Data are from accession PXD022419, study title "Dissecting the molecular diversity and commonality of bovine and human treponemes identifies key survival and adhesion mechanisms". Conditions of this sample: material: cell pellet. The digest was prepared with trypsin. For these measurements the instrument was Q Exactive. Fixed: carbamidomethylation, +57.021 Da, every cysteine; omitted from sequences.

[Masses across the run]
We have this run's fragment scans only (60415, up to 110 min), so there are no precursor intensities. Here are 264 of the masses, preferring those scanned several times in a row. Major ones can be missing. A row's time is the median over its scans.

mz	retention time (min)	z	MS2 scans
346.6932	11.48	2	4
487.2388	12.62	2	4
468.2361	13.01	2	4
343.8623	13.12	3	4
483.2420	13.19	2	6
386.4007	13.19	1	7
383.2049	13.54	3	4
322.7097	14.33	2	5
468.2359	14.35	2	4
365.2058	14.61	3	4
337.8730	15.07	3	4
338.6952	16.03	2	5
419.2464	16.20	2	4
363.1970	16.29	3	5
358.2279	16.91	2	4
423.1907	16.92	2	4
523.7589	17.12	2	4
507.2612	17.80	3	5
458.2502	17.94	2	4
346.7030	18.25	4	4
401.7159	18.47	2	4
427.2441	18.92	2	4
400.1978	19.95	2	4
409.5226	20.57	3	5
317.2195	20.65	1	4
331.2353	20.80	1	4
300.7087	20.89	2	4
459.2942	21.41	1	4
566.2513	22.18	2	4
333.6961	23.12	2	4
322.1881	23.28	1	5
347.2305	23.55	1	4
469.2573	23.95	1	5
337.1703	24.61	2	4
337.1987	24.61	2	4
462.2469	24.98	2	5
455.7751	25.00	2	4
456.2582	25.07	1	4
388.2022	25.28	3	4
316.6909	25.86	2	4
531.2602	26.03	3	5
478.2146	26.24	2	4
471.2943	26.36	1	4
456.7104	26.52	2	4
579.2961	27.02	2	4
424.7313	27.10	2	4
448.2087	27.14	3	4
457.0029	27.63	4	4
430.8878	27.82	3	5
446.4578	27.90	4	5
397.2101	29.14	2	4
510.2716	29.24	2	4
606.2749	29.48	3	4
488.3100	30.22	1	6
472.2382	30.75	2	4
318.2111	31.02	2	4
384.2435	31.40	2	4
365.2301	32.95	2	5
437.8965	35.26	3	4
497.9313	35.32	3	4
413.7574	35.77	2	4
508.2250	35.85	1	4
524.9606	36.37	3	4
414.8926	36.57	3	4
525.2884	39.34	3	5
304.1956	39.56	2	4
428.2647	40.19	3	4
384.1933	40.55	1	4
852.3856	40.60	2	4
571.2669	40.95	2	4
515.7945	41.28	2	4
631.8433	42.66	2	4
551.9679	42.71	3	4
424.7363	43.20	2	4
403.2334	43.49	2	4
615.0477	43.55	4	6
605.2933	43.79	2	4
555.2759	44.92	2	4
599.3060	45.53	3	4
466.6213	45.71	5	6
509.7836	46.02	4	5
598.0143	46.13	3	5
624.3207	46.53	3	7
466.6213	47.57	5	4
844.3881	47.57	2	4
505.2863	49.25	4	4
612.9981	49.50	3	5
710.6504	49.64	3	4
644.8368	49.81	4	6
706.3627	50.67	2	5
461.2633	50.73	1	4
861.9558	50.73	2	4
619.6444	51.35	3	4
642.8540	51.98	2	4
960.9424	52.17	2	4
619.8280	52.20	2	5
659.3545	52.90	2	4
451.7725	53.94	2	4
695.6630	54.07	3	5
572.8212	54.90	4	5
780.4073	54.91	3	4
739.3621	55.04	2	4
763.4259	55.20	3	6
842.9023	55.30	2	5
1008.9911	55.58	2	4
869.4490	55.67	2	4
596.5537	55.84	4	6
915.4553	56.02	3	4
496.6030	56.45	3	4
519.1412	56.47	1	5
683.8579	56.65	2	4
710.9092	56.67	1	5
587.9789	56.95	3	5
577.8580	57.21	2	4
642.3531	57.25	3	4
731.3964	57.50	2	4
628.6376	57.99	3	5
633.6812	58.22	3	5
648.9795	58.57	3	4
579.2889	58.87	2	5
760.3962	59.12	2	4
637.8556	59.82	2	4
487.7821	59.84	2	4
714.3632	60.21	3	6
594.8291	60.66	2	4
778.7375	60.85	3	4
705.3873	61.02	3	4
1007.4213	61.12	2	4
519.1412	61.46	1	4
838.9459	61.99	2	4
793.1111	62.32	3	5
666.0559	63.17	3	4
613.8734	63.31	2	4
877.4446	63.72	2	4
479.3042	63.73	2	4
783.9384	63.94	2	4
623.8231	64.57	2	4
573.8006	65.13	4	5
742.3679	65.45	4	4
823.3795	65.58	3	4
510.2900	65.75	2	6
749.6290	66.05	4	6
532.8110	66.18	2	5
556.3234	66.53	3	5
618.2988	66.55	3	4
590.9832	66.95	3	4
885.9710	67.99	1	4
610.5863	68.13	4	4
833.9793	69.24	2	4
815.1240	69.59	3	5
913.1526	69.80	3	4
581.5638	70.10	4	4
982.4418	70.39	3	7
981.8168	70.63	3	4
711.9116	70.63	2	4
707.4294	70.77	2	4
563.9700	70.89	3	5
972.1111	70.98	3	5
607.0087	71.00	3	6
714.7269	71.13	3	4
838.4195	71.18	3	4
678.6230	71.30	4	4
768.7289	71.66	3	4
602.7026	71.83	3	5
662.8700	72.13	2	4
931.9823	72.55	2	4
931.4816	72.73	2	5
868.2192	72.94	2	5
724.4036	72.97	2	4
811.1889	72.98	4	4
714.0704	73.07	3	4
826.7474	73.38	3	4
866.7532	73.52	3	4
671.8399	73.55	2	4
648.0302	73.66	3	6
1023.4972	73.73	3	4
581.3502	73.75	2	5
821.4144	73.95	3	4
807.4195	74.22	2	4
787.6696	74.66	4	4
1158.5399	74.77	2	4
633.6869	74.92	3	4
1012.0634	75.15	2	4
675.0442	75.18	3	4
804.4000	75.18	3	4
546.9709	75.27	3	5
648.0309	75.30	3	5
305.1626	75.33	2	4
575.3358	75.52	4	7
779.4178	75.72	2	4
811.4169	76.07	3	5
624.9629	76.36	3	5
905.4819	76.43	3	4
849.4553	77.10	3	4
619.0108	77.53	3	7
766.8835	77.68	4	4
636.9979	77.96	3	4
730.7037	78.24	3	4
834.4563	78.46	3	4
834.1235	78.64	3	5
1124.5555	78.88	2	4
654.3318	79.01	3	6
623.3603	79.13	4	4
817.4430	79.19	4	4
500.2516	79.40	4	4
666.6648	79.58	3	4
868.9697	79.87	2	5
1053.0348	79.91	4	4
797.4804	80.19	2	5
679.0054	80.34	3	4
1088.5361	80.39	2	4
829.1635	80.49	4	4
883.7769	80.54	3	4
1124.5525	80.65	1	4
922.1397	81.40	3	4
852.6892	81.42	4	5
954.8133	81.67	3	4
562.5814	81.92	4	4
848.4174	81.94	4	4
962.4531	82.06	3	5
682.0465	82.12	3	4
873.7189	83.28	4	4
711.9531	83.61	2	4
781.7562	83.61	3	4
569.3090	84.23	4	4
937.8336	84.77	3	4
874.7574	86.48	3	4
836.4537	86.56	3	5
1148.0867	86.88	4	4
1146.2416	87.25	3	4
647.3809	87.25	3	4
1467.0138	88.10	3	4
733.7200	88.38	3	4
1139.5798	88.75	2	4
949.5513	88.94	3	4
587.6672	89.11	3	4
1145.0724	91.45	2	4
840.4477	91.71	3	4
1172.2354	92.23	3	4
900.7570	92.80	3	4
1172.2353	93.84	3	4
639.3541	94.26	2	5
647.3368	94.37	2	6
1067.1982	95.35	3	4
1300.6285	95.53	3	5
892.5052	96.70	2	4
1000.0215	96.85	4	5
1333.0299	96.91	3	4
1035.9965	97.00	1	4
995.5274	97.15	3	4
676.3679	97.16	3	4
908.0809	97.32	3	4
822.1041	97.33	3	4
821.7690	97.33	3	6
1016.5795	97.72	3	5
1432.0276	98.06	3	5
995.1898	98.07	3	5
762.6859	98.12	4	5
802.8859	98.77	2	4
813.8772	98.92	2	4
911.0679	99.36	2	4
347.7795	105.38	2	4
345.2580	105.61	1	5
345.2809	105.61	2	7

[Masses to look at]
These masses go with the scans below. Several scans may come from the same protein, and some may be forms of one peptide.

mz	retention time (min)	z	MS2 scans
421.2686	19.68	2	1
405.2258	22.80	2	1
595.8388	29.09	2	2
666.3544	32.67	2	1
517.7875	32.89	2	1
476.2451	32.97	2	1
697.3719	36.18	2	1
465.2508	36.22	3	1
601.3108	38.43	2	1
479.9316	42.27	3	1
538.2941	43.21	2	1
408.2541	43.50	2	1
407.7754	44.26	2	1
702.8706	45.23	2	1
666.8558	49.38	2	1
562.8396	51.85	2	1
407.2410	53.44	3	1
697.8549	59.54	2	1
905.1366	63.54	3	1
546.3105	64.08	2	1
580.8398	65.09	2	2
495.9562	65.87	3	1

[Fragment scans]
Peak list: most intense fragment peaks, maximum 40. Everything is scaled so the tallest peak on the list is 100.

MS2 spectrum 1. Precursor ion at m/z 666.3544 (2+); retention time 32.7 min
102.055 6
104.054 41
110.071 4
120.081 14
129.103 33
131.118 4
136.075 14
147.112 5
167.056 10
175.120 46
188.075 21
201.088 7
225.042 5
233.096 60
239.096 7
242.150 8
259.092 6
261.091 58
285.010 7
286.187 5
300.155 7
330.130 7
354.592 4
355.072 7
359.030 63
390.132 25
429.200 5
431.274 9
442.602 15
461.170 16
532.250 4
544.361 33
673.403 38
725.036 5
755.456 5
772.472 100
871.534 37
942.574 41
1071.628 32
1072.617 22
Assignment: MEEAVVELQKR [0.99]
Ion assignments:
y6	772.472
a2	233.096
b2	261.091
y1	175.120
imm(M)	104.054
y8	942.574
y5	673.403
y7	871.534
y4	544.361
y9	1071.628
b3	390.132
b4	461.170
y3	431.274
LQ internal	242.150
EEA internal	330.130
EA internal	201.088
EAV internal	300.155
EE internal	259.092
imm(E)	102.055
y2-NH3	286.187
EEAV internal	429.200

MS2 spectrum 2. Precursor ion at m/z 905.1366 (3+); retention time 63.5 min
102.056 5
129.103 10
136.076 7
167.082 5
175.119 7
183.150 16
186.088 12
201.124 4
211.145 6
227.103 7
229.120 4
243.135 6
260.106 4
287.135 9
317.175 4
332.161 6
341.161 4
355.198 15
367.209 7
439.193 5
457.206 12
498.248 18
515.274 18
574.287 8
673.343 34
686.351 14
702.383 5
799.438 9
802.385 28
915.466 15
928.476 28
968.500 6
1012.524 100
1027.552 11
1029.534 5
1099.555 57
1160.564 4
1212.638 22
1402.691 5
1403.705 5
Assignment: ANTSTPEKPAYLEVLSPIEGTPGWR [0.99]
Ion assignments:
y9	1012.524
y10	1099.555
y6	673.343
y7	802.385
y11	1212.638
y4	515.274
y4-NH3	498.248
PI-CO internal	183.150
y8	915.466
PEK internal	355.198
PEKPAY internal	686.351
b5-H2O	457.206
b2	186.088
b3	287.135
PAYLE internal	574.287
imm(Y)	136.076
y1	175.119
PE internal	227.103
PI internal	211.145
LE internal	243.135
PAY internal	332.161
b13 iso1	1403.705
b13	1402.691
imm(E)	102.056
EV internal	229.120
b11	1160.564
PGW internal	341.161
LS internal	201.124

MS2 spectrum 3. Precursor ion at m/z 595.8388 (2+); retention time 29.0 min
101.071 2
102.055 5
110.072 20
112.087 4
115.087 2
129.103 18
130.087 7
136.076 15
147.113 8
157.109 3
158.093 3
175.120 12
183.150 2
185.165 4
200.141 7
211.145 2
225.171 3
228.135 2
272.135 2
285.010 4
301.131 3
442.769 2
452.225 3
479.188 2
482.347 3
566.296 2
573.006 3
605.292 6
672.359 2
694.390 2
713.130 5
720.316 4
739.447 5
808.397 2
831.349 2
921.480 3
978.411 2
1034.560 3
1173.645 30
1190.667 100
Assignment: RLIVQEYNR [0.99]
Ion assignments:
p	1190.667
imm(Y)	136.076
y1	175.120
imm(E)	102.055
b6	739.447
imm(R-NH3)	112.087
b4	482.347
y8	1034.560
y7	921.480
y1-H2O	157.109
y1-NH3	158.093
y3	452.225
y2-NH3	272.135
imm(Q)	101.071
y6	808.397

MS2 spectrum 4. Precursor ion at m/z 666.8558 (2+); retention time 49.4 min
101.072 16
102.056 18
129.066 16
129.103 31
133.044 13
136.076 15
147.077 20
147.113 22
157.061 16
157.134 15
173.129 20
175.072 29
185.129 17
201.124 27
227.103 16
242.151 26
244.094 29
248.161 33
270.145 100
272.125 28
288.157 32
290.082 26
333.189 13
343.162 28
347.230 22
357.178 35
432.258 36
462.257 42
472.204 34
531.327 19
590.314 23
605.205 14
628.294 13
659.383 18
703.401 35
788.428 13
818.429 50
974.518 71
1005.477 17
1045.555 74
Assignment: SSIAGVDLQDVTK [0.99]
Ion assignments:
b3-H2O	270.145
y10	1045.555
y9	974.518
y7	818.429
y4	462.257
DLQ internal	357.178
y6	703.401
DLQD internal	472.204
y2	248.161
b3	288.157
y1-H2O	129.103
QD internal	244.094
b2	175.072
QDV internal	343.162
GVD internal	272.125
SI internal	201.124
LQ internal	242.151
y5	590.314
y3	347.230
y1	147.113
SI-CO internal	173.129
a2	147.077
IA internal	185.129
AG internal	129.066
b2-H2O	157.061
imm(Q)	101.072
IA-CO internal	157.134

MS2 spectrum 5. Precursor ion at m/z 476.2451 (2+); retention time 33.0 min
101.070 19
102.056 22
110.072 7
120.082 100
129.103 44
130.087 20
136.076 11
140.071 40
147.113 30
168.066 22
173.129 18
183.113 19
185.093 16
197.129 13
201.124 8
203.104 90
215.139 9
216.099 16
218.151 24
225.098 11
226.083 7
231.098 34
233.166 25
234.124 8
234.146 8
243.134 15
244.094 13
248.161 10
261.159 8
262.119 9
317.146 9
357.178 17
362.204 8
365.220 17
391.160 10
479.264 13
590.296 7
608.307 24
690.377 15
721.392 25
Assignment: TEIENFAK [0.99]
Ion assignments:
imm(F)	120.082
a2	203.104
y1-H2O	129.103
b2	231.098
y1	147.113
y6	721.392
y2	218.151
y5	608.307
imm(E)	102.056
y1-NH3	130.087
y3	365.220
IEN internal	357.178
EN-CO internal	216.099
EI internal	243.134
y4	479.264
EN internal	244.094
ENF internal	391.160
EI-CO internal	215.139
NF internal	262.119
NF-CO internal	234.124
y2-NH3	201.124
EN-H2O internal	226.083
y5-H2O	590.296

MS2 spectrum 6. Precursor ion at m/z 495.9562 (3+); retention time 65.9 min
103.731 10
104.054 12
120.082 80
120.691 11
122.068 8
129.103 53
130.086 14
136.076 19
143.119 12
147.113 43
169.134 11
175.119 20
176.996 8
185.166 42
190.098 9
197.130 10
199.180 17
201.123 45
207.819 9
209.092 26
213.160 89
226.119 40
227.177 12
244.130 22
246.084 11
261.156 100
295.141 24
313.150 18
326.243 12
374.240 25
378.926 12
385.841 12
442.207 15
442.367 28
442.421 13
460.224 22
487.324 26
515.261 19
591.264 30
Assignment: FPQSMPVIVLINK [0.99]
Ion assignments:
y2	261.156
imm(F)	120.082
y1-H2O	129.103
y1	147.113
b5	591.264
y4	487.324
y3	374.240
PQS-H2O internal	295.141
y2-NH3	244.130
b4	460.224
PQS internal	313.150
b4-H2O	442.207
y1-NH3	130.086
IVL internal	326.243
imm(M)	104.054

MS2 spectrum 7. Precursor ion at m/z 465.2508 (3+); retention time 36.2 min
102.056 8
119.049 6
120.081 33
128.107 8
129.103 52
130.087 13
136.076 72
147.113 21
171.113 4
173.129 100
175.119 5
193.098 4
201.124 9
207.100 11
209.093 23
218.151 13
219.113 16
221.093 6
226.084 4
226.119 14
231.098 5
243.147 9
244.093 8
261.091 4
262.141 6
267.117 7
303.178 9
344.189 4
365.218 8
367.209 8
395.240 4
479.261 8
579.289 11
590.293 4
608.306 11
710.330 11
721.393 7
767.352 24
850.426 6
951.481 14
Relative to scan 5, this peptide measures about 442.25 Da heavier. Shared peaks include scan 5's y1, y2, y3, y4, y5 and y6.
Assignment: SLNKTEIENFAK [0.99]
Ion assignments:
a2	173.129
y1-H2O	129.103
imm(F)	120.081
y1	147.113
FA internal	219.113
y8	951.481
y2	218.151
y1-NH3	130.087
y5	608.306
NK internal	243.147
b2	201.124
y3	365.218
EN internal	244.093
imm(E)	102.056
y4	479.261
y6	721.393
y7	850.426
TE internal	231.098
EN-H2O internal	226.084
y5-H2O	590.293

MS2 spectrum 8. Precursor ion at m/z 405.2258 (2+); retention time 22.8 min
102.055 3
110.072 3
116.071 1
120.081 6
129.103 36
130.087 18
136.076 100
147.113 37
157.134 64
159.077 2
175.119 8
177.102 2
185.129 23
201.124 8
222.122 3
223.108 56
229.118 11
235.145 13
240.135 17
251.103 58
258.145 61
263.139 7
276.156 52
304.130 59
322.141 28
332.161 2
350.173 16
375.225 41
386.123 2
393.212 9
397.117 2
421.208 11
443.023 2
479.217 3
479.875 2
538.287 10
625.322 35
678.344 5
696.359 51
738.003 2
Assignment: IASYVEK [0.99]
Ion assignments:
imm(Y)	136.076
a2	157.134
y2-H2O	258.145
ASY-H2O internal	304.130
SY internal	251.103
SY-CO internal	223.108
y2	276.156
y6	696.359
y3	375.225
y1	147.113
y1-H2O	129.103
y5	625.322
ASY internal	322.141
b2	185.129
y1-NH3	130.087
SYV internal	350.173
YV-CO internal	235.145
ASYV internal	421.208
VE internal	229.118
y4	538.287
VE-CO internal	201.124
YV internal	263.139
y6-H2O	678.344
SYVE internal	479.217
imm(E)	102.055
SYV-H2O internal	332.161
AS internal	159.077

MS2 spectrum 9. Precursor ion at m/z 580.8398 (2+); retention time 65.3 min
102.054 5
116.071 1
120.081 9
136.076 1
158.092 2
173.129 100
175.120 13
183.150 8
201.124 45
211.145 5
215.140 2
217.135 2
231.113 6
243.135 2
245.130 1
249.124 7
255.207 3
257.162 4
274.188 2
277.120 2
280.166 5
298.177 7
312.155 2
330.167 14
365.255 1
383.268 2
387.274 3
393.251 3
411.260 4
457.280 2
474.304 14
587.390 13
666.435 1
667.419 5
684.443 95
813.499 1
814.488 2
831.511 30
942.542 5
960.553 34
Assignment: SLEFPLSIVR [0.99]
Ion assignments:
a2	173.129
y6	684.443
b2	201.124
y8	960.553
y7	831.511
y4	474.304
b3	330.167
y1	175.120
y5	587.390
imm(F)	120.081
PL-CO internal	183.150
PLS internal	298.177
EF-CO internal	249.124
PLS-H2O internal	280.166
y8-H2O	942.542
y6-NH3	667.419
imm(E)	102.054
PL internal	211.145
y2-NH3	257.162
PLSI internal	411.260
y3	387.274
y2	274.188
y7-NH3	814.488
LE internal	243.135
LE-CO internal	215.140
y1-NH3	158.092
y4-NH3	457.280
EF internal	277.120
FP-CO internal	217.135
b3-H2O	312.155
y7-H2O	813.499
y6-H2O	666.435
FP internal	245.130

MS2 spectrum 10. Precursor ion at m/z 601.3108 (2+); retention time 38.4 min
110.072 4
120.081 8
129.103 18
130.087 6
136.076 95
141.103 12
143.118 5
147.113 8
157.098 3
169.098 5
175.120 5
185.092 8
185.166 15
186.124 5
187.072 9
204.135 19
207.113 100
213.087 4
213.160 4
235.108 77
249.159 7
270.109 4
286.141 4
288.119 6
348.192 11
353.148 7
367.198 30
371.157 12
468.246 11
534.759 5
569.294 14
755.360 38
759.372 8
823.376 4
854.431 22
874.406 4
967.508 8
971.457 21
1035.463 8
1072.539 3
Assignment: AYLVGETTYGK [0.99]
Ion assignments:
a2	207.113
imm(Y)	136.076
b2	235.108
y7	755.360
y3	367.198
y8	854.431
y2	204.135
y1-H2O	129.103
LV-CO internal	185.166
y5	569.294
y4	468.246
b3	348.192
GE internal	187.072
y9	967.508
y1	147.113
y1-NH3	130.087
GET internal	288.119
y2-H2O	186.124
GET-H2O internal	270.109
VGE internal	286.141
LV internal	213.160
VG internal	157.098

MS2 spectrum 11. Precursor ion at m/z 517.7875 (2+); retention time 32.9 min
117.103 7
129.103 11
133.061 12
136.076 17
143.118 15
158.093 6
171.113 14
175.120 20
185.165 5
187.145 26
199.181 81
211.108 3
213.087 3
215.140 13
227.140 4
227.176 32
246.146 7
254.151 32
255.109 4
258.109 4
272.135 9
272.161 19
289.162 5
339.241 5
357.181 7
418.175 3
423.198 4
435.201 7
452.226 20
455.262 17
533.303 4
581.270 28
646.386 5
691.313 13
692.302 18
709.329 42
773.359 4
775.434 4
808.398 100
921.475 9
Compared with scan 3, the neutral mass is about 156.10 Da lighter. Recurring here: scan 3's y1, y3, y6 and y7.
Assignment: LIVQEYNR [0.99]
Ion assignments:
y6	808.398
a2	199.181
y5	709.329
b2	227.176
y4	581.270
y1	175.120
y3	452.226
y5-NH3	692.302
imm(Y)	136.076
y5-H2O	691.313
y7	921.475
y2-NH3	272.135
y3-NH3	435.201
VQE internal	357.181
y1-NH3	158.093
y2	289.162
QE internal	258.109

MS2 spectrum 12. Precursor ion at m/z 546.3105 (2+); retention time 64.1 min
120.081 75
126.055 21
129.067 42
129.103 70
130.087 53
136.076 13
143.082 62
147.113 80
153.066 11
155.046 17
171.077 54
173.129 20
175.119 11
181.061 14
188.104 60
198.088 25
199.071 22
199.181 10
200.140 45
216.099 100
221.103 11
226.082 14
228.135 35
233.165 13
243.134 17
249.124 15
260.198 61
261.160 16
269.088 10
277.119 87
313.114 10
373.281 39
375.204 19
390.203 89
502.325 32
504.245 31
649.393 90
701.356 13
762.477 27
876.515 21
Assignment: NTNIFELLK [0.99]
Ion assignments:
b2	216.099
y5	649.393
IFE internal	390.203
FE internal	277.119
y1	147.113
imm(F)	120.081
y1-H2O	129.103
y2	260.198
a2	188.104
y1-NH3	130.087
NI-CO internal	200.140
y3	373.281
NI internal	228.135
y4	502.325
NIFE internal	504.245
y6	762.477
b2-H2O	198.088
b2-NH3	199.071
y7	876.515
NIF internal	375.204
EL internal	243.134
IF internal	261.160
FE-CO internal	249.124
IF-CO internal	233.165
b3-NH3	313.114

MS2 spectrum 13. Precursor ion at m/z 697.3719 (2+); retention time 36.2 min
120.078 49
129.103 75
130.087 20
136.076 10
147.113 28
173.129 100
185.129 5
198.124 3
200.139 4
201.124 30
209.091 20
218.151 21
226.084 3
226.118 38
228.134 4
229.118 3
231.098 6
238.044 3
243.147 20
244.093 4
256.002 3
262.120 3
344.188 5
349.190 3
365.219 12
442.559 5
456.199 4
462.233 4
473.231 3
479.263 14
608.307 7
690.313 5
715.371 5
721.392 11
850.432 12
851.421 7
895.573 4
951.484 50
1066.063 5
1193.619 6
Same neutral mass as scan 7, in a different charge state and at about the same time. The peaks in common include scan 7's y1, y2, y3, y4, y5, y6, y7 and y8.
Assignment: SLNKTEIENFAK [0.99]
Ion assignments:
a2	173.129
y1-H2O	129.103
y8	951.484
imm(F)	120.078
b2	201.124
y1	147.113
y2	218.151
y1-NH3	130.087
NK internal	243.147
y4	479.263
y3	365.219
y7	850.432
y6	721.392
y5	608.307
TE internal	231.098
y10	1193.619
y2-H2O	200.139
y4-NH3	462.233
LN internal	228.134
EN internal	244.093
NF internal	262.120
EN-H2O internal	226.084

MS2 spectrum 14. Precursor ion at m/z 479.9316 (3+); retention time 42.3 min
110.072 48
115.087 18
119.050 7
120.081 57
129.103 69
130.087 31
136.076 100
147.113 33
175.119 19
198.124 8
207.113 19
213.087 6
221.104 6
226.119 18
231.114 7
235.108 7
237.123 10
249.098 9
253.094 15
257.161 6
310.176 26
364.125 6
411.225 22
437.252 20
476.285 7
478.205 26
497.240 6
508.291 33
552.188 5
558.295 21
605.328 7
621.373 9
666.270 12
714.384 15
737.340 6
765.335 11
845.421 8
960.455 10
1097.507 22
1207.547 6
Assignment: YAKIEPDIAYVR [0.99]
Ion assignments:
imm(Y)	136.076
y4	508.291
y3	437.252
a2	207.113
y1	175.119
y5	621.373
b2	235.108
b4	476.285
b5	605.328
y2-NH3	257.161
Further peaks fit a co-eluting peptide: LPQHDMGVFTYK/3 at m/z 479.24, with y1 147.113, y2 310.176, y3 411.225, y4 558.295, y6 714.384, y7 845.421, y8 960.455, y9 1097.507

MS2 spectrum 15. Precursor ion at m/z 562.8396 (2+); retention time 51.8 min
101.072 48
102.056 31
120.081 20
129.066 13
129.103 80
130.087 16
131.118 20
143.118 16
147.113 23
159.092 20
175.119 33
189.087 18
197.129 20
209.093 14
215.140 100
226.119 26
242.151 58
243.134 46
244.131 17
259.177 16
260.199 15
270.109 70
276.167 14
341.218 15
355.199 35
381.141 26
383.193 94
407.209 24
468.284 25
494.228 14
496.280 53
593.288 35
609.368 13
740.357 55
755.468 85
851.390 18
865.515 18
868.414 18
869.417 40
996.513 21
Assignment: AGLQPGDLIIK [0.99]
Ion assignments:
PGDL internal	383.193
y7	755.468
y1-H2O	129.103
PGD internal	270.109
b3	242.151
PGDLI internal	496.280
a2	101.072
y1	147.113
y8-H2O	865.515
y1-NH3	130.087
y2	260.199
b2	129.066
PGDLII internal	609.368

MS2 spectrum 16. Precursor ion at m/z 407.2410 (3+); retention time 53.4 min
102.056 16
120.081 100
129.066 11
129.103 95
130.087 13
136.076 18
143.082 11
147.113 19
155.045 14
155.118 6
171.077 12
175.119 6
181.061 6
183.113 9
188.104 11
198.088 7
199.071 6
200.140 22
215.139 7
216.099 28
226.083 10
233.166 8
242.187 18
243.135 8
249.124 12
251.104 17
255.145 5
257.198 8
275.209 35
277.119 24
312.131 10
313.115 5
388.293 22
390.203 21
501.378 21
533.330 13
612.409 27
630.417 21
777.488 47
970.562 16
Compared with scan 12, the neutral mass is about 128.09 Da heavier. The peaks in common include scan 12's b2 and y1. Moved by the same mass: that scan's y2 to 388.293 (y3 here), y3 to 501.378 (y4 here), y4 to 630.417 (y5 here), y5 to 777.488 (y6 here).
Assignment: NTNIFELLKK [0.99]
Ion assignments:
imm(F)	120.081
y1-H2O	129.103
y6	777.488
y2	275.209
b2	216.099
y5-H2O	612.409
FE internal	277.119
y3	388.293
y4	501.378
IFE internal	390.203
y5	630.417
y1	147.113
LK internal	242.187
imm(E)	102.056
y1-NH3	130.087
FE-CO internal	249.124
a2	188.104
b3-H2O	312.131
y2-H2O	257.198
EL internal	243.135
EL-CO internal	215.139
b2-H2O	198.088
b2-NH3	199.071
b3-NH3	313.115

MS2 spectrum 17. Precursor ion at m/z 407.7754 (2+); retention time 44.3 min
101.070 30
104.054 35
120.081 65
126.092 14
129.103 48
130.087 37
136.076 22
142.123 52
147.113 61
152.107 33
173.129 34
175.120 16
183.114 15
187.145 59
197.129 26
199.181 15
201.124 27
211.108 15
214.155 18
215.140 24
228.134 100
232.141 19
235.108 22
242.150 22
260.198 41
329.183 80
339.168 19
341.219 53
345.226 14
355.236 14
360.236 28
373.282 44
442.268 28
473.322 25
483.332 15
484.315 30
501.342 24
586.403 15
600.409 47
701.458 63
Assignment: LTVQLLK [0.98]
Ion assignments:
TVQ internal	329.183
y6	701.458
y1	147.113
a2	187.145
VQL internal	341.219
y1-H2O	129.103
y5	600.409
y3	373.282
y2	260.198
y1-NH3	130.087
imm(Q)	101.070
y4-NH3	484.315
b4	442.268
b2-H2O	197.129
y4	501.342
b2	215.140
y4-H2O	483.332
QLL internal	355.236

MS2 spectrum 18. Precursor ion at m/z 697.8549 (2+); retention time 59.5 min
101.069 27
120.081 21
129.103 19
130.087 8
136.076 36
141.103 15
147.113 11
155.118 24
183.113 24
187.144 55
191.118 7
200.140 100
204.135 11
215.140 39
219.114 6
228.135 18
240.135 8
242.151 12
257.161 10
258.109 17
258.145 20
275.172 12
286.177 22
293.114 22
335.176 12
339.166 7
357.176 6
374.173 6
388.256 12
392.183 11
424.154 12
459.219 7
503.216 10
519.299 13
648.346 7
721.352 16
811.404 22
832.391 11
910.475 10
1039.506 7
Assignment: NIQEVYEMLQK [0.99]
Ion assignments:
a2	200.140
imm(Y)	136.076
y6	811.404
y2-NH3	258.145
y1-H2O	129.103
b2	228.135
y4	519.299
y2	275.172
YEM internal	424.154
y3	388.256
y1	147.113
EVY internal	392.183
y2-H2O	257.161
y7	910.475
y1-NH3	130.087
y5	648.346
b3-NH3	339.166
QEV internal	357.176
EML internal	374.173

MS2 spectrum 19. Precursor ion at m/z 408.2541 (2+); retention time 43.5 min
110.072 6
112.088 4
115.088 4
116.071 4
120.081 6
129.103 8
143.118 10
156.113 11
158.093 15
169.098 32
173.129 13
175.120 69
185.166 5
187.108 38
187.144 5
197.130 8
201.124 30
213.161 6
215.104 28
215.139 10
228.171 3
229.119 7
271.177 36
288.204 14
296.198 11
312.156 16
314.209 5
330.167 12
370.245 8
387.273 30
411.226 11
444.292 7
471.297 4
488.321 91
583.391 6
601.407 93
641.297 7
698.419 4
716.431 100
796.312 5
Assignment: VDITVLR [0.99]
Ion assignments:
y6	716.431
y5	601.407
y4	488.321
y1	175.120
a2	187.108
y2-NH3	271.177
y3	387.273
TV internal	201.124
b2	215.104
DIT-H2O internal	312.156
y1-NH3	158.093
y2	288.204
TV-CO internal	173.129
DIT internal	330.167
ITV-H2O internal	296.198
b4-H2O	411.226
IT internal	215.139
IT-H2O internal	197.130
y3-NH3	370.245
DI internal	229.119
VL internal	213.161
y5-H2O	583.391
VL-CO internal	185.166
IT-CO internal	187.144
ITV internal	314.209
imm(R-NH3)	112.088
y4-NH3	471.297
y6-H2O	698.419

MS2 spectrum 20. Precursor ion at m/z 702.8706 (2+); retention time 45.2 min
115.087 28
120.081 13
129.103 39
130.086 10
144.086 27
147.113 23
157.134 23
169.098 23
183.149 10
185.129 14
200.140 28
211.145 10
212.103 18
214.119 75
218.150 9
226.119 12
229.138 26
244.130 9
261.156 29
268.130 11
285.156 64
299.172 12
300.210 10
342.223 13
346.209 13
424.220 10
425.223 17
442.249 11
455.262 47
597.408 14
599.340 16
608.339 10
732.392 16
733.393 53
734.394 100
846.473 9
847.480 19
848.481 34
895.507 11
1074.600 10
Assignment: IPNQNMVFTVNK [0.90]
Ion assignments:
y1-H2O	129.103
y2	261.156
y1	147.113
imm(F)	120.081
b2	211.145
y1-NH3	130.086
a2	183.149
y5	608.339
y2-NH3	244.130

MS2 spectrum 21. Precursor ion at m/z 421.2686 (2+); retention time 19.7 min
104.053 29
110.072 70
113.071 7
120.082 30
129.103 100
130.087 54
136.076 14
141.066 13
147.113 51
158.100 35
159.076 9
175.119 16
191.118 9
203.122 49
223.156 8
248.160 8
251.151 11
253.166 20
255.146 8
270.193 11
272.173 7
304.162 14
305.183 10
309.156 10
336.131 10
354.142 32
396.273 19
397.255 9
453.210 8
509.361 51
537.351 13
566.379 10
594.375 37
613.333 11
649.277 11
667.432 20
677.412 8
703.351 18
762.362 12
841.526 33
Assignment: LRGPIGTK [0.98]
Ion assignments:
y1-H2O	129.103
y1-NH3	130.087
y1	147.113
b6	594.375
p	841.526
b2-NH3	253.166
b5	537.351
b2	270.193
y3	305.183
a6	566.379
b7-H2O	677.412
y2	248.160

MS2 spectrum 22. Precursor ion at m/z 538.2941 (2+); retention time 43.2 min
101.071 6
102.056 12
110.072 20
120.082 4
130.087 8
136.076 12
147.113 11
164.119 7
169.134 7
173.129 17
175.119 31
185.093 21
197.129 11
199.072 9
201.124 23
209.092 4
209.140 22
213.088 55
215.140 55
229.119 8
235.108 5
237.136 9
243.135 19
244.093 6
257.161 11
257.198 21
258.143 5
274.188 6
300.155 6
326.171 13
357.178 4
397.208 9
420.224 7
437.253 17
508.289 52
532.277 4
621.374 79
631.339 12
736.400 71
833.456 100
Against scan 14, the neutral mass is about 362.20 Da lighter. The peaks in common include scan 14's y1, y3, y4 and y5. Shifted by that mass: that scan's b5 to 243.135 (b2 here).
Assignment: IEPDIAYVR [0.99]
Ion assignments:
y7	833.456
y5	621.374
y6	736.400
a2	215.140
PD internal	213.088
y4	508.289
y1	175.119
DI-CO internal	201.124
PD-CO internal	185.093
b2	243.135
y3	437.253
PDI internal	326.171
imm(E)	102.056
imm(Y)	136.076
y2-NH3	257.161
PDIA internal	397.208
DI internal	229.119
y3-NH3	420.224
y2	274.188
DIA internal	300.155
AY internal	235.108

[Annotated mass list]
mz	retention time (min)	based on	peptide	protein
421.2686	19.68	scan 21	LRGPIGTK	Peptidase, S41 family (A0A0B7H0A6)
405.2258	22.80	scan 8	IASYVEK	Peptidase, S41 family (A0A0B7H0A6)
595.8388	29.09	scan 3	RLIVQEYNR	Peptidase, S41 family (A0A0B7H0A6)
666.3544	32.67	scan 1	MEEAVVELQKR	Peptidase, S41 family (A0A0B7H0A6)
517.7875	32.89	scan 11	LIVQEYNR	Peptidase, S41 family (A0A0B7H0A6)
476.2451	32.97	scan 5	TEIENFAK	Peptidase, S41 family (A0A0B7H0A6)
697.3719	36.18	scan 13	SLNKTEIENFAK	Peptidase, S41 family (A0A0B7H0A6)
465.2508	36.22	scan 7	SLNKTEIENFAK	Peptidase, S41 family (A0A0B7H0A6)
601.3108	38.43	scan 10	AYLVGETTYGK	Peptidase, S41 family (A0A0B7H0A6)
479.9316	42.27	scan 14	YAKIEPDIAYVR	Peptidase, S41 family (A0A0B7H0A6)
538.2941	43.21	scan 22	IEPDIAYVR	Peptidase, S41 family (A0A0B7H0A6)
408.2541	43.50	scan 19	VDITVLR	Peptidase, S41 family (A0A0B7H0A6)
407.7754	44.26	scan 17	LTVQLLK	Peptidase, S41 family (A0A0B7H0A6)
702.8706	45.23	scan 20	IPNQNMVFTVNK	Peptidase, S41 family (A0A0B7H0A6)
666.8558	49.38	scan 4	SSIAGVDLQDVTK	Peptidase, S41 family (A0A0B7H0A6)
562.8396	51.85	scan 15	AGLQPGDLIIK	Peptidase, S41 family (A0A0B7H0A6)
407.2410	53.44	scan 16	NTNIFELLKK	Peptidase, S41 family (A0A0B7H0A6)
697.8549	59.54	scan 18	NIQEVYEMLQK	Peptidase, S41 family (A0A0B7H0A6)
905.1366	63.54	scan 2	ANTSTPEKPAYLEVLSPIEGTPGWR	Peptidase, S41 family (A0A0B7H0A6)
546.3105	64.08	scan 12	NTNIFELLK	Peptidase, S41 family (A0A0B7H0A6)
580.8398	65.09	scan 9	SLEFPLSIVR	Peptidase, S41 family (A0A0B7H0A6)
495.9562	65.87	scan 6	FPQSMPVIVLINK	a variant or close relative of Peptidase, S41 family (A0A0B7H0A6)

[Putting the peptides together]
- Scans 1, 2, 3, 4, 5, 6, 7, 8, 9, 10, 11, 12, 13, 14, 15, 16, 17, 18, 19, 20, 21 and 22: 21 peptides of Peptidase, S41 family (TPHV1_300007, A0A0B7H0A6, Treponema phagedenis) or of its close relatives.